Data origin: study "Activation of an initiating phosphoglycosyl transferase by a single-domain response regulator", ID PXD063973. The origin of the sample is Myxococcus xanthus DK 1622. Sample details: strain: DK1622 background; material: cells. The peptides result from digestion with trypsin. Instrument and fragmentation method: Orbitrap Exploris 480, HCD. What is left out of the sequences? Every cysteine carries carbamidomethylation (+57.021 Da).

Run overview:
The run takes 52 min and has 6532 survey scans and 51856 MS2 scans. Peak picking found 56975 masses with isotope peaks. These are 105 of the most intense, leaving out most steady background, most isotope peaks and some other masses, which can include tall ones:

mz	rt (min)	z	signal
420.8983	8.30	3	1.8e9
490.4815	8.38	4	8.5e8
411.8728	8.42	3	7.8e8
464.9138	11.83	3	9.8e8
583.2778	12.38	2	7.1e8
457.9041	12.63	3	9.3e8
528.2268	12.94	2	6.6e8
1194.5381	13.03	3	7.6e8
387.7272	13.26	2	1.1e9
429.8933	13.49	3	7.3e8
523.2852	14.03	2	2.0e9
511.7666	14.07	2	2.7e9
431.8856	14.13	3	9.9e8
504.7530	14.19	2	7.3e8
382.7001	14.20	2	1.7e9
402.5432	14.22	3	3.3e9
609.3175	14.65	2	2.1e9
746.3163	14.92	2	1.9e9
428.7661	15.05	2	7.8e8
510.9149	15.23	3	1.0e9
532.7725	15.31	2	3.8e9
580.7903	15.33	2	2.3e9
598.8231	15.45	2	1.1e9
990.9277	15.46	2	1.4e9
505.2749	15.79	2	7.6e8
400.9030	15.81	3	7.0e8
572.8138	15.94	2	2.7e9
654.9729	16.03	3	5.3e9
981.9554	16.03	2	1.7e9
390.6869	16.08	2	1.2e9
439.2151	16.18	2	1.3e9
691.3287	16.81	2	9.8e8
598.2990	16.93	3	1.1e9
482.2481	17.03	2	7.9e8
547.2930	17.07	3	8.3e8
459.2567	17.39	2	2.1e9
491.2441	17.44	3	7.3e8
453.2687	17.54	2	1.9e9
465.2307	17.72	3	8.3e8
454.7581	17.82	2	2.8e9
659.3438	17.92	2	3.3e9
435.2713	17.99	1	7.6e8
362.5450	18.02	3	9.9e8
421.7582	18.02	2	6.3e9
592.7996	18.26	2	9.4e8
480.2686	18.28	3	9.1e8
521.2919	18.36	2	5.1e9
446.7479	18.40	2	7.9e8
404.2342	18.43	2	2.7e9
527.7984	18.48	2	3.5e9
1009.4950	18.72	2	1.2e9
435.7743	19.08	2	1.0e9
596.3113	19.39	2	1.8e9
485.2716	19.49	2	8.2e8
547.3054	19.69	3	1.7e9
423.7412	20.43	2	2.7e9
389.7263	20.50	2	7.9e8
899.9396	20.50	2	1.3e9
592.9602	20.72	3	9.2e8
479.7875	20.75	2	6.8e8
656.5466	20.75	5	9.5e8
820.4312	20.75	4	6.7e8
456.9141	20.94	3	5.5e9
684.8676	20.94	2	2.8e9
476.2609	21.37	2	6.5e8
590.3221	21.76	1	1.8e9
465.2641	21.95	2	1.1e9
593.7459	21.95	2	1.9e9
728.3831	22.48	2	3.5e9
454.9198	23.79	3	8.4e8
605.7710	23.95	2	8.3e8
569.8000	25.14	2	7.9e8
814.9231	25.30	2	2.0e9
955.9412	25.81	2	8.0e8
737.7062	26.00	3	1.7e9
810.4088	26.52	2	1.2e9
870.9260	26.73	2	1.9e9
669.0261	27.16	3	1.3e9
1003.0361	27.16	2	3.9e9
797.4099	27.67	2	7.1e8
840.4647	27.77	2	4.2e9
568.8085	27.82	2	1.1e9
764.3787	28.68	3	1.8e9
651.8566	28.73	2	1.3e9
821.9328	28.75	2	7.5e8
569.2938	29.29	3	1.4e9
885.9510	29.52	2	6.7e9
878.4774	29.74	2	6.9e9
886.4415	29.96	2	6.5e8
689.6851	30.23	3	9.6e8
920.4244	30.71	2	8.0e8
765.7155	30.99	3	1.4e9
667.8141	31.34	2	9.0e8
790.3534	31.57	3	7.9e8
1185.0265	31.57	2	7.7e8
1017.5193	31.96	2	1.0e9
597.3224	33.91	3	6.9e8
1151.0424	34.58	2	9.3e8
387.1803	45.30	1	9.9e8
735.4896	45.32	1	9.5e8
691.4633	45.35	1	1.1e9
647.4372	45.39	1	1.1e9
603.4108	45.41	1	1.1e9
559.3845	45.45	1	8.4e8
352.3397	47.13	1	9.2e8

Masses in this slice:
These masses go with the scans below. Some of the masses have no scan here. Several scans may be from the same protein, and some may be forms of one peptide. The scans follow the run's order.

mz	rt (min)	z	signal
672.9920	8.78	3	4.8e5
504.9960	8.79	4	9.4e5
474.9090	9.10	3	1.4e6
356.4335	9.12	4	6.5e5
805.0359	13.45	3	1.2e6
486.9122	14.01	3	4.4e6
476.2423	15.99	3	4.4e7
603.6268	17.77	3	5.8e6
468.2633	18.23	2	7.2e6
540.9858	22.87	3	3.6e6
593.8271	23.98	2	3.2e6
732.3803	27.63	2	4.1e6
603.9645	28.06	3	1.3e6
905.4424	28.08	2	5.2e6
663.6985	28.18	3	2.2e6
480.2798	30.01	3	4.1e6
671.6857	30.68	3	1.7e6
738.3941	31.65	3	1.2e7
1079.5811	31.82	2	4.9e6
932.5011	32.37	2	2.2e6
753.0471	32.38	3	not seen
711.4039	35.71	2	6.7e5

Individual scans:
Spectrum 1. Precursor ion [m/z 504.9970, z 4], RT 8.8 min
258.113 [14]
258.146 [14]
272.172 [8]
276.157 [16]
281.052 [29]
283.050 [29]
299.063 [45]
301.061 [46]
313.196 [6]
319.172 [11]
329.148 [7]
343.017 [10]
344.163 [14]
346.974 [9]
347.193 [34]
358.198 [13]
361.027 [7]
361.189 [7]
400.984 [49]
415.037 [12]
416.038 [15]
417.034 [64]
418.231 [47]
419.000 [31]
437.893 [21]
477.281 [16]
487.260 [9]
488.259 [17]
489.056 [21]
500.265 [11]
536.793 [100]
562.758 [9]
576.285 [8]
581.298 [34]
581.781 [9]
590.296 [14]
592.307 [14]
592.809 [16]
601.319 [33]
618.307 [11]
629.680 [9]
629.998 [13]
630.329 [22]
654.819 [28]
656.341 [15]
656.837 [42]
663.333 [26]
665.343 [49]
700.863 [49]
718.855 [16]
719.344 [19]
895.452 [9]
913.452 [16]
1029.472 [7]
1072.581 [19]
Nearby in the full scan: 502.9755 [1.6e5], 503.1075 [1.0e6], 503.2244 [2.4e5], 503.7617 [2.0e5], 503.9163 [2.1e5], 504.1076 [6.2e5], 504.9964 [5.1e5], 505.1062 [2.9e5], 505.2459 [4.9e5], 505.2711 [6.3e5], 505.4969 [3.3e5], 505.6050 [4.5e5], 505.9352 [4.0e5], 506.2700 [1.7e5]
Rank 1: ALEAEKHNQSAEQYAAEK
Confidence: probable
Runners-up: none close
Source protein: Uncharacterized protein (MXAN_3234, Q1D7E0)
Peak annotations:
y2-H2O: 258.146
y2: 276.157
y3: 347.193
y4: 418.231
y10++: 562.758
y5: 581.298
b11-NH3++: 581.781
b11++: 590.296
b12++: 654.819
b13++: 718.855

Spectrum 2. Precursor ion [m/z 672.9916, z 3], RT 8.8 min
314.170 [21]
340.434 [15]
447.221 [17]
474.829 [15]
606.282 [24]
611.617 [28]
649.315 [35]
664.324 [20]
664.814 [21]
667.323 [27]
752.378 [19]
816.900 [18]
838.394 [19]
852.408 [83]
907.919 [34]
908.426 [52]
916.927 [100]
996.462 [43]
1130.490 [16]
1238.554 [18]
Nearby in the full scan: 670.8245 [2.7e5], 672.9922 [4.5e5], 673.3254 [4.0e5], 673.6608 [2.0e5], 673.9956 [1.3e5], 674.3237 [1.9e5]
Rank 1: ALEAEKHNQSAEQYAAEK
Confidence: probable
Runners-up: none close
Source protein: Uncharacterized protein (MXAN_3234, Q1D7E0)
Peak annotations:
b3: 314.170
b8++: 447.221
y16+++: 611.617
y17+++: 649.315
prec-NH3+++: 667.323
y13++: 752.378
y14++: 816.900
y7: 838.394
y15++: 852.408
y16-H2O++: 907.919
y16-NH3++: 908.426
y16++: 916.927
y9: 996.462
y11: 1238.554

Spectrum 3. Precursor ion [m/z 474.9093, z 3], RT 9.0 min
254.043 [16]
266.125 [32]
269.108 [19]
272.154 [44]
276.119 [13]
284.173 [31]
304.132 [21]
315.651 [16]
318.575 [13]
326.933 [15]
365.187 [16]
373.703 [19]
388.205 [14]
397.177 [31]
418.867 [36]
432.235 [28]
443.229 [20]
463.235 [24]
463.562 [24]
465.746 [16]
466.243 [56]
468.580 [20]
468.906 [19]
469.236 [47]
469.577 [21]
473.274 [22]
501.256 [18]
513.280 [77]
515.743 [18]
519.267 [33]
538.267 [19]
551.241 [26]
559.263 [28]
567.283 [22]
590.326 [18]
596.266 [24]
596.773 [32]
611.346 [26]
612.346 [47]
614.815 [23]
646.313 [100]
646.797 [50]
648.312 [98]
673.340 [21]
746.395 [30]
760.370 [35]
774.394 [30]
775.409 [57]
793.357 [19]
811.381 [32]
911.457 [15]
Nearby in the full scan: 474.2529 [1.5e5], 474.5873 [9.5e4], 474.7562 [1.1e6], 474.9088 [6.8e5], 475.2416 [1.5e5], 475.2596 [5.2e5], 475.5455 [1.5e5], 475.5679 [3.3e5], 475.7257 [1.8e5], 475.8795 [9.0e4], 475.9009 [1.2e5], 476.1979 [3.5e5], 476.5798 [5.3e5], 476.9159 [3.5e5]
Rank 1: RFQSEYVTQHK
Confidence: confident
Runners-up: none close
Source protein: DnaK family protein (MXAN_5159, Q1D211)
Peak annotations:
y2: 284.173
b5-H2O++: 315.651
y6++: 388.205
b3: 432.235
internal VTQH: 466.243
prec-H2O+++: 468.906
prec-NH3+++: 469.236
b4-H2O: 501.256
y4: 513.280
b4: 519.267
y5: 612.346
b5: 648.312
y6: 775.409
b6-H2O: 793.357
b6: 811.381

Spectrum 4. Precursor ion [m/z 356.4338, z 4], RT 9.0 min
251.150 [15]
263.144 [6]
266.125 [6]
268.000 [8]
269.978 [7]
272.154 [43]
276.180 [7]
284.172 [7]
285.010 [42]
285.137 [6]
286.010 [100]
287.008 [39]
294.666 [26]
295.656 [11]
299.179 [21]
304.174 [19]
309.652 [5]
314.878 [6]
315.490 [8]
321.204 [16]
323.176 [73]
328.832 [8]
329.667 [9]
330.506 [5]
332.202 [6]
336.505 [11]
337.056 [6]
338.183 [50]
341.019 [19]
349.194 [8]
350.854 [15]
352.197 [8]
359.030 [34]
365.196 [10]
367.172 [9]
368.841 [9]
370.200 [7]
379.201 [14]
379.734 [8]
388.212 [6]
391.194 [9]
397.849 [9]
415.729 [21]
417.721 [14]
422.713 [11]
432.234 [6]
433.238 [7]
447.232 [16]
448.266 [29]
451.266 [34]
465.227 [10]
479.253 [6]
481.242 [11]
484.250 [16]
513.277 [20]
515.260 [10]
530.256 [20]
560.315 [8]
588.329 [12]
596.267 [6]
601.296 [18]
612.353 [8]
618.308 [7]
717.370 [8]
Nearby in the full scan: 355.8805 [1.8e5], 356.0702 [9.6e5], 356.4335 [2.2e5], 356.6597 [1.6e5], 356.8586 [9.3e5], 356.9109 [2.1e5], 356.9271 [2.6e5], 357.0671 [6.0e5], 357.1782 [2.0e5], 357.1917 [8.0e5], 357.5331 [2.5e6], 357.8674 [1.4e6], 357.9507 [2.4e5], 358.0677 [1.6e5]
Same neutral mass as scan 3, in a different charge state and at about the same time. The peaks in common include scan 3's b3, y2, y4, y5 and y6++.
Rank 1: RFQSEYVTQHK
Confidence: probable
Runners-up: none close
Source protein: DnaK family protein (MXAN_5159, Q1D211)
Peak annotations:
a2: 276.180
y2: 284.172
b2: 304.174
y6-H2O++: 379.201
y6++: 388.212
b3: 432.234
y4: 513.277
y5: 612.353
Probable co-eluting peptide: THLEHIYR, 3+, precursor 356.86. Ions: y2 338.183, b3 352.197, y3 451.266, b4 481.242, y4 588.329, y5 717.370

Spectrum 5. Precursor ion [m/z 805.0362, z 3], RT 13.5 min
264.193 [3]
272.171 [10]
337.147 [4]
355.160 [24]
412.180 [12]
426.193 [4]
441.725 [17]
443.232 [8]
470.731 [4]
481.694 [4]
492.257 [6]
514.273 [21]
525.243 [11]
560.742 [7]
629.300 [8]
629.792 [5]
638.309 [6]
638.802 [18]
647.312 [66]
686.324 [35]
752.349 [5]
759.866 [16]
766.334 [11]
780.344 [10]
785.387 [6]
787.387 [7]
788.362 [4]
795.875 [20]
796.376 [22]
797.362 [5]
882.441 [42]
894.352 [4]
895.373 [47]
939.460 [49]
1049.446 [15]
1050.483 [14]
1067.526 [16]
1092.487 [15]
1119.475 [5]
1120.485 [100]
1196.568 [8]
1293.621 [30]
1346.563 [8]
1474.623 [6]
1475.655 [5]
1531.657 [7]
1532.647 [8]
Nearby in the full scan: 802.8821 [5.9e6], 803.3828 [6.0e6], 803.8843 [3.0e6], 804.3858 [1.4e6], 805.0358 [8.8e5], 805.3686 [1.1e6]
Rank 1: RTYACQDPGAPEQGPVGDAGNPR
Confidence: confident
Runners-up: none close
Source protein: Uncharacterized protein (MXAN_3360, Q1D716)
Peak annotations:
y2: 272.171
internal PEQ: 355.160
internal PEQG: 412.180
y9++: 441.725
y4: 443.232
b4: 492.257
y5: 514.273
b10++: 560.742
y6: 629.300
y13-H2O++: 638.309
y13-NH3++: 638.802
y13++: 647.312
y7: 686.324
a6: 752.349
y16++: 759.866
b14++: 766.334
b6: 780.344
y8: 785.387
y9: 882.441
b7: 895.373
y10: 939.460
b9: 1049.446
y11-NH3: 1050.483
y11: 1067.526
a10: 1092.487
b10: 1120.485
y12: 1196.568
y13: 1293.621
b12: 1346.563
b13: 1474.623
b14: 1531.657

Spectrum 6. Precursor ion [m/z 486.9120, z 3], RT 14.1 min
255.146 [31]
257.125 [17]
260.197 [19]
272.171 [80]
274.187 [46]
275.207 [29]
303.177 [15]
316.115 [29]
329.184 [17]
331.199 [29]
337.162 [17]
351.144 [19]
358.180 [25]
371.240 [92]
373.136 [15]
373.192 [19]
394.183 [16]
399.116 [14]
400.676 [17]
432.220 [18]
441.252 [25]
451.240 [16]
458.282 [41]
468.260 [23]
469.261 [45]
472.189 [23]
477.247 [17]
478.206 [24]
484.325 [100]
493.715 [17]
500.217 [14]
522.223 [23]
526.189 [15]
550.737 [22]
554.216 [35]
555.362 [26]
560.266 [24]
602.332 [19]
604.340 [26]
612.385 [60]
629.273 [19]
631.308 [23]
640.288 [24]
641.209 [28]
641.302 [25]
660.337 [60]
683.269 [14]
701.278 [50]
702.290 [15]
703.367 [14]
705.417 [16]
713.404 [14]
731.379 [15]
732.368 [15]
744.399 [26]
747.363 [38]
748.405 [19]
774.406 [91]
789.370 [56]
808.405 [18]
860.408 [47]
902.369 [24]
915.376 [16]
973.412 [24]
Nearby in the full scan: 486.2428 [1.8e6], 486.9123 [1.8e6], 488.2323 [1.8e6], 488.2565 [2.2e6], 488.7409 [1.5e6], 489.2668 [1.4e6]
Rank 1: no peptide assigned

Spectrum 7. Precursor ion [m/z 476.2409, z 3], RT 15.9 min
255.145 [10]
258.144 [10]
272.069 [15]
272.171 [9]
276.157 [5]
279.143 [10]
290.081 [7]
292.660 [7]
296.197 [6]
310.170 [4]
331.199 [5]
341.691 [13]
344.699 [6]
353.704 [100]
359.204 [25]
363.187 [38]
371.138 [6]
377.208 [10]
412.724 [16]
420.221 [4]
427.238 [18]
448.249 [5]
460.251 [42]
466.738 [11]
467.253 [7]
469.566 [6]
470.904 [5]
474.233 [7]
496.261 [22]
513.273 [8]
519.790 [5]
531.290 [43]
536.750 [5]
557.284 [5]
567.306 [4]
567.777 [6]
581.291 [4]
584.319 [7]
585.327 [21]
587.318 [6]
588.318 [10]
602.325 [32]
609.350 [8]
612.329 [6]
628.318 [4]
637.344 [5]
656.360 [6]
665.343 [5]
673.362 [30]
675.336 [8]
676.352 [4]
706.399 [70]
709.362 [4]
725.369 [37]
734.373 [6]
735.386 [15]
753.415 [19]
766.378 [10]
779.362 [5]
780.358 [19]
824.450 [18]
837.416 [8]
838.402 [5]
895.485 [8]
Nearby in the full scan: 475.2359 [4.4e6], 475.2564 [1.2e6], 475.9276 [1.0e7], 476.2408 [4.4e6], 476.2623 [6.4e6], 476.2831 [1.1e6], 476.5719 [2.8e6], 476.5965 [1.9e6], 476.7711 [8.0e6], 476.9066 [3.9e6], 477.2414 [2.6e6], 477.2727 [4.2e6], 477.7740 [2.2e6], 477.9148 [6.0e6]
Rank 1: ECVLTVPAHASSR
Confidence: confident
Runners-up: none close
Source protein: DnaK family protein (MXAN_5159, Q1D211)
Peak annotations:
b2-H2O: 272.069
y5++: 279.143
b2: 290.081
y7++: 363.187
b3-H2O: 371.138
y8++: 412.724
y4: 420.221
y10++: 519.790
y5: 557.284
y6: 628.318
y7: 725.369
y8: 824.450
Probable co-eluting peptide: VFPLHSPR, 2+, precursor 476.77. Ions: y2 272.171, y3 359.204, y4 496.261, y5 609.350, y6 706.399

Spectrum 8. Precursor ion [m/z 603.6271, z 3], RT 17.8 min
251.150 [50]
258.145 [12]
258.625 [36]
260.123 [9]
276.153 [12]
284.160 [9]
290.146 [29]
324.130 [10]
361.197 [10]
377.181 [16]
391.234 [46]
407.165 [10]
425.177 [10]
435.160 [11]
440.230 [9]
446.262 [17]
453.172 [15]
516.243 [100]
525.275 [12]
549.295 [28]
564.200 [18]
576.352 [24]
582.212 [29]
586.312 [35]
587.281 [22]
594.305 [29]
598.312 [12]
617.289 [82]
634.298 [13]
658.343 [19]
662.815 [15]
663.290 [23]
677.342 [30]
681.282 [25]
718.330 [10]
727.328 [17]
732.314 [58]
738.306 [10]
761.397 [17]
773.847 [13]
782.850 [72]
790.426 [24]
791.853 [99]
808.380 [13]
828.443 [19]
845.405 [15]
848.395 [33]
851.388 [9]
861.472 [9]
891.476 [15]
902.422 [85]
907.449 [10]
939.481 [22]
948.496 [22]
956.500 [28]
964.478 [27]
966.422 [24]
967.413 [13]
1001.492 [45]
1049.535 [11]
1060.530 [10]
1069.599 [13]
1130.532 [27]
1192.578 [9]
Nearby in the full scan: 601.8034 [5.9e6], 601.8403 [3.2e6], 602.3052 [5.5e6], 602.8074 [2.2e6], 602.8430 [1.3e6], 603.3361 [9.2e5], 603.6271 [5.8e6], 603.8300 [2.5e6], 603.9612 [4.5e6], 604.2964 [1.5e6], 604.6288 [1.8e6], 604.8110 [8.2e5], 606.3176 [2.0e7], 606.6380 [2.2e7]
Rank 1: LIEEGHEVGLDTPEDR
Confidence: confident
Runners-up: none close
Source protein: Uncharacterized protein (MXAN_3360, Q1D716)
Peak annotations:
y4++: 258.625
y2: 290.146
internal EGH: 324.130
internal EEGH: 453.172
y4: 516.243
y5: 617.289
y11++: 634.298
y12++: 662.815
y13-H2O++: 718.330
y13++: 727.328
y6: 732.314
y14-H2O++: 782.850
y14++: 791.853
b7: 808.380
y7: 845.405
y15++: 848.395
y8: 902.422
b8: 907.449
b9: 964.478
y9: 1001.492
y10: 1130.532
b11: 1192.578
Probable co-eluting peptide: HLQGLPDVAEK, 2+, precursor 603.83. Ions: b2 251.150, y2 276.153, y4 446.262, y6 658.343, b7 761.397, y8 828.443, y9 956.500

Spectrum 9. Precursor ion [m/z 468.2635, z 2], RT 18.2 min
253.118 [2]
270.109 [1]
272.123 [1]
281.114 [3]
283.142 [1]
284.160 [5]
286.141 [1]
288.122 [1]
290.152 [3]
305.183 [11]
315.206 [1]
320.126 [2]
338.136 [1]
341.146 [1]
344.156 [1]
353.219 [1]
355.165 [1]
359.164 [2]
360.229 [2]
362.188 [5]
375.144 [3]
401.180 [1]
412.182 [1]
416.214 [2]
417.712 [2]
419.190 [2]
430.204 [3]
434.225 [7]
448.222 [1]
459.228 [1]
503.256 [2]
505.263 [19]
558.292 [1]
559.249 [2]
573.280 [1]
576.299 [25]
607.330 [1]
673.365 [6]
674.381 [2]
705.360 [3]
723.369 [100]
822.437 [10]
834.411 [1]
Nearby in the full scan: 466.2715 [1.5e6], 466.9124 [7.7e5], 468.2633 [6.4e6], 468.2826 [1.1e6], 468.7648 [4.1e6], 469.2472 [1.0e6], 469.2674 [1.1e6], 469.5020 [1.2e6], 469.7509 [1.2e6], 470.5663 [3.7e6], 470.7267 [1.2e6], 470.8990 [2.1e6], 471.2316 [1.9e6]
Rank 1: LVFAAESAK
Confidence: confident
Runners-up: none close
Source protein: DnaK family protein (MXAN_5159, Q1D211)
Peak annotations:
internal AAE: 272.123
internal FAA: 290.152
y3: 305.183
b3: 360.229
y7++: 362.188
y4-H2O: 416.214
internal FAAE: 419.190
y4: 434.225
y5: 505.263
y6-H2O: 558.292
y6: 576.299
y7-H2O: 705.360
y7: 723.369
y8: 822.437

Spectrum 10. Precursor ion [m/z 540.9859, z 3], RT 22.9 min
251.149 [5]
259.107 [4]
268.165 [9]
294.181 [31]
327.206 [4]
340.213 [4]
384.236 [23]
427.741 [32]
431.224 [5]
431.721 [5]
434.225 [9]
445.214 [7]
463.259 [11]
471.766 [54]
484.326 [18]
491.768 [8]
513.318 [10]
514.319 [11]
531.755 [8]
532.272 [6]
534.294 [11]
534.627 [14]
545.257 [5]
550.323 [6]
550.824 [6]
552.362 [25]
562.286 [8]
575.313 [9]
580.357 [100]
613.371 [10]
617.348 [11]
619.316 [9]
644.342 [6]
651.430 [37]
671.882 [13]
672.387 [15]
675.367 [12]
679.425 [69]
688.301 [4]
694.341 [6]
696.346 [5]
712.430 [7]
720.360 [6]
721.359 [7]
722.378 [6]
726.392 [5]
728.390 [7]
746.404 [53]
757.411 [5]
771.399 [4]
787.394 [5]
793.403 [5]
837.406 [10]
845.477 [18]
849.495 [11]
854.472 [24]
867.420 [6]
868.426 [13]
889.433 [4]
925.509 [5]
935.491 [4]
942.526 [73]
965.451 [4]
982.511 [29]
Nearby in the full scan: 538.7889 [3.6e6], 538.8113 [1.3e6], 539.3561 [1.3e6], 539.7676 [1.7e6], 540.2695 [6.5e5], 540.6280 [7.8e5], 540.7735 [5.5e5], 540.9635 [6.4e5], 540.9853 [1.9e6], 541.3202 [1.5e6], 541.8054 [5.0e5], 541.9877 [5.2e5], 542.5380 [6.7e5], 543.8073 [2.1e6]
Rank 1: RAGVPVVPVALQGTEK
Confidence: confident
Runners-up: none close
Source protein: Acyltransferase domain protein (MXAN_6017, Q1CZM1)
Peak annotations:
internal PVA: 268.165
b7++: 340.213
b4: 384.236
y4: 434.225
y9++: 471.766
y5-NH3: 545.257
a6: 552.362
y5: 562.286
b6: 580.357
a7: 651.430
y6: 675.367
b7: 679.425
y7-H2O: 728.390
y7: 746.404
y8: 845.477
y9: 942.526

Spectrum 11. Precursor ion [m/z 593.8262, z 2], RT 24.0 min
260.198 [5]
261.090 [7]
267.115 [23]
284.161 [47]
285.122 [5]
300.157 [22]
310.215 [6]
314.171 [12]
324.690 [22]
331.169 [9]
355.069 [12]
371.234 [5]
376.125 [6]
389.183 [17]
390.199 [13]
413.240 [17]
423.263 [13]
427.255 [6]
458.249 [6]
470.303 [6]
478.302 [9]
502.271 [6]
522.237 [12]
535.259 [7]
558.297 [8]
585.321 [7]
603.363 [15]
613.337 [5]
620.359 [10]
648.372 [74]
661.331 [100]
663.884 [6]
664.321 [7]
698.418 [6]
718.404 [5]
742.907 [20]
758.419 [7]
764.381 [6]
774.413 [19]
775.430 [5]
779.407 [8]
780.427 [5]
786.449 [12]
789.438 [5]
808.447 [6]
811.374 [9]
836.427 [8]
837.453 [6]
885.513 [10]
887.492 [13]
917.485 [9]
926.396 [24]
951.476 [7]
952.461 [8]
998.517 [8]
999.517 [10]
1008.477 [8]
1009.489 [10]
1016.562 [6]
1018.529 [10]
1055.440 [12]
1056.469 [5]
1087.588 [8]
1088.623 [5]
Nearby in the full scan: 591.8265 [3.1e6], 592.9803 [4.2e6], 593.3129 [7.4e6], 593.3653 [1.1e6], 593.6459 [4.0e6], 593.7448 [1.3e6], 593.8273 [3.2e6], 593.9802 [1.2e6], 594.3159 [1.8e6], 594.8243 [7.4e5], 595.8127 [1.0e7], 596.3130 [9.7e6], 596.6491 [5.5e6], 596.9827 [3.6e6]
Rank 1: VAELLPPEYR
Confidence: probable
Runners-up: none close
Source protein: Acyltransferase domain protein (MXAN_6017, Q1CZM1)
Peak annotations:
b3: 300.157
internal AEL: 314.171
y5++: 331.169
b4: 413.240
internal AELL: 427.255
prec-NH3++: 585.321
y5: 661.331
y6: 774.413
y7: 887.492
y8-H2O: 998.517
y8-NH3: 999.517
y9: 1087.588
Probable co-eluting peptide: MEDFESSWR, 2+, precursor 593.74. Ions: b2 261.090, y4 535.259, y6 811.374, y7 926.396, y8 1055.440

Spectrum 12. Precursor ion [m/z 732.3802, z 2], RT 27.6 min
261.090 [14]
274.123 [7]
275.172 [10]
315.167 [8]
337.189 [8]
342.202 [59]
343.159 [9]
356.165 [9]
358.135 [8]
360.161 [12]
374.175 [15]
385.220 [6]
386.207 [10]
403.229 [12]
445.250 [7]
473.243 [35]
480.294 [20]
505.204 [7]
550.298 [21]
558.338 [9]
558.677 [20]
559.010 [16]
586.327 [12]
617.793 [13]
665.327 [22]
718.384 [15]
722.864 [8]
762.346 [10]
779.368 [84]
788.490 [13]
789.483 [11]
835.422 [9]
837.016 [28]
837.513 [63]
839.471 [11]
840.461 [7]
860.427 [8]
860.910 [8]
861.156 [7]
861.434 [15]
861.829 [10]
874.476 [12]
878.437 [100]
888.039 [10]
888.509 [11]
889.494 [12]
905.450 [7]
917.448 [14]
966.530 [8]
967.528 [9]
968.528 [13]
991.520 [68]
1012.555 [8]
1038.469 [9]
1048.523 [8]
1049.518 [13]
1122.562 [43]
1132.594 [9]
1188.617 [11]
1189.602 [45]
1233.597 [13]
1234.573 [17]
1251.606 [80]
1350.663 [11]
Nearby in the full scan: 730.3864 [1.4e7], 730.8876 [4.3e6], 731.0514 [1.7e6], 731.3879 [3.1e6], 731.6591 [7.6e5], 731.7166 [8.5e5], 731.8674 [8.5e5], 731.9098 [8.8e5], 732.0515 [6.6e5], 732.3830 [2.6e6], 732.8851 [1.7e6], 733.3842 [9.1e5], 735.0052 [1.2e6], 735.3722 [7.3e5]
Rank 1: IVEMLVNDFQQK
Confidence: confident
Runners-up: none close
Source protein: DnaK family protein (MXAN_5159, Q1D211)
Peak annotations:
internal EM: 261.090
y2: 275.172
b3: 342.202
internal EML-H2O: 356.165
internal VEM: 360.161
internal EML: 374.175
y3-H2O: 385.220
y3-NH3: 386.207
y3: 403.229
a4: 445.250
b4: 473.243
internal NDFQ: 505.204
y4: 550.298
b5: 586.327
y10-NH3++: 617.793
y5: 665.327
y6-NH3: 762.346
y6: 779.368
y7-H2O: 860.427
y7: 878.437
y8: 991.520
y9: 1122.562
b10: 1189.602
y10-H2O: 1233.597
y10-NH3: 1234.573
y10: 1251.606
y11: 1350.663

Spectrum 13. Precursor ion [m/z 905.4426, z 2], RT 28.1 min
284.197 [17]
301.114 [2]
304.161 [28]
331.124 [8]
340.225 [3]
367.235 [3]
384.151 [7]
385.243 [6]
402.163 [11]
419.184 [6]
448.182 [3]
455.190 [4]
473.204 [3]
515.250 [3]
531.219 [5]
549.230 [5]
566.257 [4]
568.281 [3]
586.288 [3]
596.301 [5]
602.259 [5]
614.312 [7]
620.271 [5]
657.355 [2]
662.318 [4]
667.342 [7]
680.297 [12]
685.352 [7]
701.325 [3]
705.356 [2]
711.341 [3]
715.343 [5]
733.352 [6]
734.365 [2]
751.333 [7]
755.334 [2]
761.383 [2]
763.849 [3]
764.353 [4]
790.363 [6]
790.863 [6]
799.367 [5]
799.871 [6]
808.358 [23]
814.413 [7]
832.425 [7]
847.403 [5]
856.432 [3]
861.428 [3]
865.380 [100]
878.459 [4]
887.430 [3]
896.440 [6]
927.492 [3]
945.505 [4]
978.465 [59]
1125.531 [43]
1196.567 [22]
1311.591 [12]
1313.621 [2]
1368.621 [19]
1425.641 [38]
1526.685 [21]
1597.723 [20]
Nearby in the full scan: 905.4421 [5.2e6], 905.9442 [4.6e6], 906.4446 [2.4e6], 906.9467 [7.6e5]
Rank 1: VLATGGDAFLGGANFDER
Confidence: confident
Runners-up: none close
Source protein: DnaK family protein (MXAN_5159, Q1D211)
Peak annotations:
b3: 284.197
internal GGDA: 301.114
y2: 304.161
internal TGGD: 331.124
b4-H2O: 367.235
b4: 385.243
y3-NH3: 402.163
y3: 419.184
internal ANFD: 448.182
y4-NH3: 549.230
y4: 566.257
b7-H2O: 596.301
b7: 614.312
a8: 657.355
b8-H2O: 667.342
y5: 680.297
b8: 685.352
y6: 751.333
y15-NH3++: 755.334
y15++: 763.849
y15++ isotope: 764.353
y16++: 799.367
y16++ isotope: 799.871
y7: 808.358
b9-H2O: 814.413
b9: 832.425
y17-NH3++: 847.403
y8: 865.380
prec-H2O++: 896.440
b10-H2O: 927.492
b10: 945.505
y9: 978.465
y10: 1125.531
y11: 1196.567
y12: 1311.591
y13: 1368.621
y14: 1425.641
y15: 1526.685
y16: 1597.723

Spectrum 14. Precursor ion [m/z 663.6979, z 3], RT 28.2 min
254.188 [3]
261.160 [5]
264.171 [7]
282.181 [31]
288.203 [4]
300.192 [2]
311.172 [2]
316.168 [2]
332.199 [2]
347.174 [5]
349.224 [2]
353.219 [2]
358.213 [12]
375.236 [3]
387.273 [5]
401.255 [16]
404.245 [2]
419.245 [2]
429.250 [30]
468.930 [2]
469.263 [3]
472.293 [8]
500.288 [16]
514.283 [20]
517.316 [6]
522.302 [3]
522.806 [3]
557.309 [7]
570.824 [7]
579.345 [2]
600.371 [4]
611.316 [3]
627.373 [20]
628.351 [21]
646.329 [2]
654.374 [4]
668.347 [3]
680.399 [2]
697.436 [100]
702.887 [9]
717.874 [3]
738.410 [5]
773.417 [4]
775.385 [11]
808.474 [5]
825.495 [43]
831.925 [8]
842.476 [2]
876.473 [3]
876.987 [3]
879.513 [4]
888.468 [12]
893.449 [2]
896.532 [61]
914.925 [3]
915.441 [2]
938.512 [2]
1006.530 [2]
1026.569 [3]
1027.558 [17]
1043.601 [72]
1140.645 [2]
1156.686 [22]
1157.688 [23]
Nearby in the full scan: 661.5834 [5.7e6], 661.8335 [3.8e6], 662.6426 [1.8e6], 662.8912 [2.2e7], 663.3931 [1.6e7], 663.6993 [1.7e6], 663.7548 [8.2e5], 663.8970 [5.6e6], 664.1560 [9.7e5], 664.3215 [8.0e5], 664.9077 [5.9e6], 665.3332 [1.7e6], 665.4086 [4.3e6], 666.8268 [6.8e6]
Rank 1: unidentified
A peptide near this m/z would explain some peaks: APIFAQPNVVLR, 2+, precursor 662.89. Ions: b3 282.181, y2 288.203, y3 387.273, b4 429.250, b5 500.288, y6 697.436, y7 825.495, y8 896.532, b9 938.512, y9 1043.601, y10 1156.686

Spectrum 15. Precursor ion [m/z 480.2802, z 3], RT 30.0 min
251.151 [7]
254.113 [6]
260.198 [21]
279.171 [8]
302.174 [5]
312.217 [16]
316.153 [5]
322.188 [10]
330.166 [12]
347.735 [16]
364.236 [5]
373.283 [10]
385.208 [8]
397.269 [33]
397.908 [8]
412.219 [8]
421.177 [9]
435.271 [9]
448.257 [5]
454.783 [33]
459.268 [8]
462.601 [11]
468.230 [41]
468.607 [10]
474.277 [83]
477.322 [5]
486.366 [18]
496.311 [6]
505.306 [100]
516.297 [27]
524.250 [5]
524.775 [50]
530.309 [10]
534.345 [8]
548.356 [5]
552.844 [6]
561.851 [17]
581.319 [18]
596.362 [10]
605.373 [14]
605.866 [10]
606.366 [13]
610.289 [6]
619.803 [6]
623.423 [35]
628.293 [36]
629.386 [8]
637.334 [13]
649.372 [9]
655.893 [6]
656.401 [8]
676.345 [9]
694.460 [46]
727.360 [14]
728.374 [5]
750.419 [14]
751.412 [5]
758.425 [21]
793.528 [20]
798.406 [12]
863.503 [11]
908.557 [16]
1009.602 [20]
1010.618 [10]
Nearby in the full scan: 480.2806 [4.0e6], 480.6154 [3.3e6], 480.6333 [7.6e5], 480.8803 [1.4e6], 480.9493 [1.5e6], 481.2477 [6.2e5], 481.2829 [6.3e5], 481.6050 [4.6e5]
Rank 1: QTSLTDVAHLIIK
Confidence: confident
Runners-up: none close
Source protein: DnaK family protein (MXAN_5159, Q1D211)
Peak annotations:
internal HL: 251.151
y2: 260.198
internal TSL: 302.174
y5++: 312.217
internal TDV: 316.153
internal AHL: 322.188
internal LTD: 330.166
y6++: 347.735
internal HLI: 364.236
y3: 373.283
y7++: 397.269
b4-H2O: 412.219
internal AHLI: 435.271
y8++: 454.783
b9-H2O++: 468.230
prec-H2O+++: 474.277
internal HLII: 477.322
y4: 486.366
y9++: 505.306
b10-H2O++: 524.775
y10-H2O++: 552.844
y10++: 561.851
b11-H2O++: 581.319
y11-H2O++: 596.362
y11++: 605.373
y5: 623.423
b6-H2O: 628.293
y12++: 655.893
y12++ isotope: 656.401
y6: 694.460
b7-H2O: 727.360
y7: 793.528
b8-H2O: 798.406
y8: 908.557
y9: 1009.602

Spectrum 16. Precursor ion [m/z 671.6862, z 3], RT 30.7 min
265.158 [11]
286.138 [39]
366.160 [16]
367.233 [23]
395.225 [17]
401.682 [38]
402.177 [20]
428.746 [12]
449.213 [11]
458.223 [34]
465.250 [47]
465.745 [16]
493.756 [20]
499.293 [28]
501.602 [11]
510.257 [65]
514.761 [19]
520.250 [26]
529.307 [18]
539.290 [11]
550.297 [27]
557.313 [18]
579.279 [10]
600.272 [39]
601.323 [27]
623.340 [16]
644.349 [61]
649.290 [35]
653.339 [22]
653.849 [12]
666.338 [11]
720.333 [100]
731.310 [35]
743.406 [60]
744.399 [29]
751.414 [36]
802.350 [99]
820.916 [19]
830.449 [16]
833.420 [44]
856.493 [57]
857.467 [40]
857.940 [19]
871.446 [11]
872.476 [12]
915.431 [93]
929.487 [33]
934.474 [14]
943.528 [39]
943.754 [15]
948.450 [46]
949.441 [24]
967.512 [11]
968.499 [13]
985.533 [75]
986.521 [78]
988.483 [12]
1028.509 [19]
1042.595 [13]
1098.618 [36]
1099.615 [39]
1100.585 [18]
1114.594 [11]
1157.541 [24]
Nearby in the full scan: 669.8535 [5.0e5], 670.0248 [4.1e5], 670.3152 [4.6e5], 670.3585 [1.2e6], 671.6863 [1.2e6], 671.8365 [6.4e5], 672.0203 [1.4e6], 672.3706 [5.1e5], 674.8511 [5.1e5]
Rank 1: RGDAAEMALLELVDRPEK
Confidence: confident
Runners-up: none close
Source protein: Large ribosomal subunit protein bL17 (rplQ, Q1D747)
Peak annotations:
y4++: 265.158
b7++: 366.160
b8++: 401.682
y7++: 428.746
b9-H2O++: 449.213
b9++: 458.223
b10++: 514.761
y4: 529.307
b11++: 579.279
b6: 600.272
y5: 644.349
b7: 731.310
y6: 743.406
b8: 802.350
b15++: 820.916
y7: 856.493
b9: 915.431
y8-H2O: 967.512
y8-NH3: 968.499
y8: 985.533
b10: 1028.509
y9: 1098.618
y9 isotope: 1099.615
b11: 1157.541

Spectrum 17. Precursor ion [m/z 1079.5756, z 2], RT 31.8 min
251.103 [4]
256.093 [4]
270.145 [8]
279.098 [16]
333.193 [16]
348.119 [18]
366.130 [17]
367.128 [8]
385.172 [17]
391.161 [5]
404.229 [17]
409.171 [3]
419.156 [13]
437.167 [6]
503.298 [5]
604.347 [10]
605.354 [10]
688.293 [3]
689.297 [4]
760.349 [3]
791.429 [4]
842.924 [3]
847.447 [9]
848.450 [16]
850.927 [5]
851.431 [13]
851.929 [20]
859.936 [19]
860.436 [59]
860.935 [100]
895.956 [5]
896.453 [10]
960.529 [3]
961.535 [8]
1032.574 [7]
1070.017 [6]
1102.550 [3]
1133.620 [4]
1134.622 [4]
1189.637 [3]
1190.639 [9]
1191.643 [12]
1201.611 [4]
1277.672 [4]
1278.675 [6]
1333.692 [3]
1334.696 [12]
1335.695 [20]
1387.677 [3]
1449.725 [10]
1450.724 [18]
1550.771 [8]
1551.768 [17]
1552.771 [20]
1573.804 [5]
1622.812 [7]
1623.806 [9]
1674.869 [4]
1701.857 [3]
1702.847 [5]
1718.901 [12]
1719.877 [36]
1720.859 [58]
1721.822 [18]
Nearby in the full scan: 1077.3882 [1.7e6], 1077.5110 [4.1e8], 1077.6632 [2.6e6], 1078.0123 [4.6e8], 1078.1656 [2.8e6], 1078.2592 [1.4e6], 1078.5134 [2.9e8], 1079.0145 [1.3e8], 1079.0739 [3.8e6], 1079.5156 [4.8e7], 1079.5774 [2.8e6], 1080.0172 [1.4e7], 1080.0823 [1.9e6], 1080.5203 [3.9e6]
Rank 1: unknown

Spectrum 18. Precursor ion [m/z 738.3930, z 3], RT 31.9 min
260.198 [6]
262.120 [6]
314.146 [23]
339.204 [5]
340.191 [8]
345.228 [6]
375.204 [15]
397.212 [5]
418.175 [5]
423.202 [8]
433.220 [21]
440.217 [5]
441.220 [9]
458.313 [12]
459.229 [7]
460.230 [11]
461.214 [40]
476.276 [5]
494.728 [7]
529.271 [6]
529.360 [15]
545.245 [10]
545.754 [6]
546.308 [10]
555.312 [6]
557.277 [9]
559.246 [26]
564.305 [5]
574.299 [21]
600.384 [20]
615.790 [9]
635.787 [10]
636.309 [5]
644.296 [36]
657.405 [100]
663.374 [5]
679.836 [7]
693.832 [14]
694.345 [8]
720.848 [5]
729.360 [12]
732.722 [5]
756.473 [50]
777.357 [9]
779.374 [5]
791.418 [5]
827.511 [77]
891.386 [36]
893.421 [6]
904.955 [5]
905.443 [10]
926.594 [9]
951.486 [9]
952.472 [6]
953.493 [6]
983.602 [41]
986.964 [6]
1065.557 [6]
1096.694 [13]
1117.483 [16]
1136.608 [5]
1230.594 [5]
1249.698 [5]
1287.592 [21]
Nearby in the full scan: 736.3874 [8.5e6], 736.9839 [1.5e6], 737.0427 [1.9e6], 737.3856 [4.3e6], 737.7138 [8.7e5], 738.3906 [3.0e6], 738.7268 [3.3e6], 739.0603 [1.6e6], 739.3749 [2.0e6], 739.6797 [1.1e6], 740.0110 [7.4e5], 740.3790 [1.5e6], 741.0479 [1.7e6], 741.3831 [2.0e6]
Rank 1: MSSDKEVNPELGVAVGAAILGR
Confidence: confident
Runners-up: none close
Source protein: DnaK family protein (MXAN_5159, Q1D211)
Peak annotations:
y3: 345.228
internal PELG: 397.212
internal EVNP: 440.217
y4: 458.313
b9++: 494.728
b10++: 559.246
y6: 600.384
b11++: 615.790
b12-NH3++: 635.787
b12++: 644.296
y7: 657.405
b13++: 693.832
b14-NH3++: 720.848
b14++: 729.360
prec-NH3+++: 732.722
y8: 756.473
b7: 777.357
y9: 827.511
b8: 891.386
y10: 926.594
y11: 983.602
y12: 1096.694
b10: 1117.483
b12: 1287.592

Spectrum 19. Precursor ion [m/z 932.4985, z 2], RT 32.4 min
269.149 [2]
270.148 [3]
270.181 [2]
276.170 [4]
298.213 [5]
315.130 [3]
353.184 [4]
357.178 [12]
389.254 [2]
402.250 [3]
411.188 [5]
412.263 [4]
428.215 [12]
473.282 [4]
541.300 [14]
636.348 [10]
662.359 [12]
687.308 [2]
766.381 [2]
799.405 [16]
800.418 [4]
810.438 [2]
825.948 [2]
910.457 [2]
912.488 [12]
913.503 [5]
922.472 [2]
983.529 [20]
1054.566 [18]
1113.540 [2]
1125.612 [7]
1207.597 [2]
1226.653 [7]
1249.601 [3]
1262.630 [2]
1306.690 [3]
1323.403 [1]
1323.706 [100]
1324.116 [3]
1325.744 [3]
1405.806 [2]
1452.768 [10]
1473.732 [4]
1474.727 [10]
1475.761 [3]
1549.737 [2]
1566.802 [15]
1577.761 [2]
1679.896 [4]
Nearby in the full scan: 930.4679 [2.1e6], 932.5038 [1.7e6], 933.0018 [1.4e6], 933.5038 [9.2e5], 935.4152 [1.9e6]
Rank 1: AIINEPTAAALYYANLR
Confidence: confident
Runners-up: none close
Source protein: DnaK family protein (MXAN_5159, Q1D211)
Peak annotations:
internal PTA: 270.148
b3: 298.213
internal INE: 357.178
y3: 402.250
b4: 412.263
y4: 473.282
b5: 541.300
y5: 636.348
y12++: 662.359
y6: 799.405
b8: 810.438
y7: 912.488
y8: 983.529
y9: 1054.566
y10: 1125.612
y11: 1226.653
y12-NH3: 1306.690
y12: 1323.706
y13: 1452.768
y14-NH3: 1549.737
y14: 1566.802
y15: 1679.896

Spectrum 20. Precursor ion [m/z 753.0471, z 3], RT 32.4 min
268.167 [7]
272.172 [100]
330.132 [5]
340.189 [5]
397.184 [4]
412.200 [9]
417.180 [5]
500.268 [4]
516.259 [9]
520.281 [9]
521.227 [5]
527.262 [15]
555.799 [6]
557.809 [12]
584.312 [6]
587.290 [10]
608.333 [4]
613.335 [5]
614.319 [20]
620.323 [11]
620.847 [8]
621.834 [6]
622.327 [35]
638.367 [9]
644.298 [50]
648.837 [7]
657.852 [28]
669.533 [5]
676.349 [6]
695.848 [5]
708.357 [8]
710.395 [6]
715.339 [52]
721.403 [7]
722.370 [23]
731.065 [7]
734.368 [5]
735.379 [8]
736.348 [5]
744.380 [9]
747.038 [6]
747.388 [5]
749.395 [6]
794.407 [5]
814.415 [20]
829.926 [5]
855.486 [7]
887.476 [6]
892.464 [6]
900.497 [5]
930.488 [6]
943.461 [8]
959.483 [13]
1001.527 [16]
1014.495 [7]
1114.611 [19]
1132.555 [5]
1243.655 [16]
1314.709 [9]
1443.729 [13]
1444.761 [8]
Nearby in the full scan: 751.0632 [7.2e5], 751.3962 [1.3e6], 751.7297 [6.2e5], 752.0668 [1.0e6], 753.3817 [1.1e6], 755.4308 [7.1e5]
Rank 1: FGPPFRVEALEAEVAGAEDPR
Confidence: confident
Runners-up: none close
Source protein: Acyltransferase domain protein (MXAN_6017, Q1CZM1)
Peak annotations:
y2: 272.172
internal EAE: 330.132
b10++: 557.809
y5: 587.290
b11-H2O++: 613.335
b11++: 622.327
y6: 644.298
b12-H2O++: 648.837
b12++: 657.852
y7: 715.339
b13++: 722.370
prec-H2O+++: 747.038
prec-NH3+++: 747.388
y8: 814.415
b8: 930.488
y9: 943.461
b9: 1001.527
y10: 1014.495
b10: 1114.611
b11: 1243.655
b12: 1314.709
b13: 1443.729

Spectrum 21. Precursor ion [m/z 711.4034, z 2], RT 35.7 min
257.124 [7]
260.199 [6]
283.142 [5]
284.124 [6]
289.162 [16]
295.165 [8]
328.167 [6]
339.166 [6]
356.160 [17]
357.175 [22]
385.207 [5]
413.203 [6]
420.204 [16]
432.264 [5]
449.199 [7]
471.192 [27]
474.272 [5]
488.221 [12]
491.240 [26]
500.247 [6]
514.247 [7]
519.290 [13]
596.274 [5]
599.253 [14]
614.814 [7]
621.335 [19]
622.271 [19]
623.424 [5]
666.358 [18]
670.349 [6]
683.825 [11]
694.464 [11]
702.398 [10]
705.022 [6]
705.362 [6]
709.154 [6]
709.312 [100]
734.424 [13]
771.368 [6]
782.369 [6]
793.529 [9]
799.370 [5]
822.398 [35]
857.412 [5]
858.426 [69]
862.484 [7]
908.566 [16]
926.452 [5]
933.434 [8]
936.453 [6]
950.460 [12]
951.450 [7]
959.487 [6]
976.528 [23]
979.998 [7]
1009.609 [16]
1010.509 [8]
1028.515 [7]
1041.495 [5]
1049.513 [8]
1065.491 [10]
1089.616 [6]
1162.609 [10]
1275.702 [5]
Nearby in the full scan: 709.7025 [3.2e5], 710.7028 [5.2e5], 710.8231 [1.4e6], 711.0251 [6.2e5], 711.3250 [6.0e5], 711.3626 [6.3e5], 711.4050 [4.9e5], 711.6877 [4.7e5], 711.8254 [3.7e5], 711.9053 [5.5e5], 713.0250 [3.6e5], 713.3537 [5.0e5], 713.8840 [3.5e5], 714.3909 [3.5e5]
Against scan 15, this peptide measures about 17.03 Da lighter. Shared peaks include scan 15's y2, y5, y6, y7, y8 and y9.
Rank 1: (pyro)-QTSLTDVAHLIIK
Confidence: confident
Runners-up: none close
Source protein: DnaK family protein (MXAN_5159, Q1D211)
Peak annotations:
y2: 260.199
a4: 385.207
b4: 413.203
b5: 514.247
y5: 623.424
y6: 694.464
prec-H2O++: 702.398
b8-NH3: 782.369
y7: 793.529
b8: 799.370
y8: 908.566
b9: 936.453
y9: 1009.609
b10: 1049.513
b11: 1162.609
b12: 1275.702
Probable co-eluting peptide: ATQQAGLDANALNQLFLDAR, 3+, precursor 710.70. Ions: b5 500.247, y5 621.335, b7 670.349, y6 734.424, y7 862.484, y8 976.528, b11 1041.495

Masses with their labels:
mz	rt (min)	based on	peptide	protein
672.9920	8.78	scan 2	ALEAEKHNQSAEQYAAEK	Uncharacterized protein (Q1D7E0)
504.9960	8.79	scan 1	ALEAEKHNQSAEQYAAEK	Uncharacterized protein (Q1D7E0)
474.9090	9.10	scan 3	RFQSEYVTQHK	DnaK family protein (Q1D211)
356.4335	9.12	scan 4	RFQSEYVTQHK	DnaK family protein (Q1D211)
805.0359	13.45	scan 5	RTYACQDPGAPEQGPVGDAGNPR	Uncharacterized protein (Q1D716)
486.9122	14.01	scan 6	unlabelled	-
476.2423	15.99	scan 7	ECVLTVPAHASSR	DnaK family protein (Q1D211)
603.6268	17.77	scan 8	LIEEGHEVGLDTPEDR	Uncharacterized protein (Q1D716)
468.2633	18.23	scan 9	LVFAAESAK	DnaK family protein (Q1D211)
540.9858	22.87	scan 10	RAGVPVVPVALQGTEK	Acyltransferase domain protein (Q1CZM1)
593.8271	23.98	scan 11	VAELLPPEYR	Acyltransferase domain protein (Q1CZM1)
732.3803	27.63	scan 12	IVEMLVNDFQQK	DnaK family protein (Q1D211)
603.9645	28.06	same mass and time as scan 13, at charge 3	VLATGGDAFLGGANFDER	DnaK family protein (Q1D211)
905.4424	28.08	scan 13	VLATGGDAFLGGANFDER	DnaK family protein (Q1D211)
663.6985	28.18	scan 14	unlabelled	-
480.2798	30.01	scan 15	QTSLTDVAHLIIK	DnaK family protein (Q1D211)
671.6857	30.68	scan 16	RGDAAEMALLELVDRPEK	rplQ
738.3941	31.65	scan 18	MSSDKEVNPELGVAVGAAILGR	DnaK family protein (Q1D211)
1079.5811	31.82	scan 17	unlabelled	-
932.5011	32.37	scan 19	AIINEPTAAALYYANLR	DnaK family protein (Q1D211)
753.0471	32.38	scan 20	FGPPFRVEALEAEVAGAEDPR	Acyltransferase domain protein (Q1CZM1)
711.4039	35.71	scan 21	(pyro)-QTSLTDVAHLIIK	DnaK family protein (Q1D211)

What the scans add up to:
- Scans 3, 4, 7, 9, 12, 13, 15, 18, 19 and 21: 8 peptides of DnaK family protein (MXAN_5159, Q1D211). These scans cover residues 79-89, 112-124, 140-152, 170-186, 216-245, 260-268 and 357-378 of its 504 residues.
- Scans 5 and 8: 2 peptides of Uncharacterized protein (MXAN_3360, Q1D716). These scans cover residues 179-201 and 275-290 of its 322 residues.
- Scans 10, 11 and 20: 3 peptides of Acyltransferase domain protein (MXAN_6017, Q1CZM1). These scans cover residues 148-163, 186-206 and 217-226 of its 250 residues.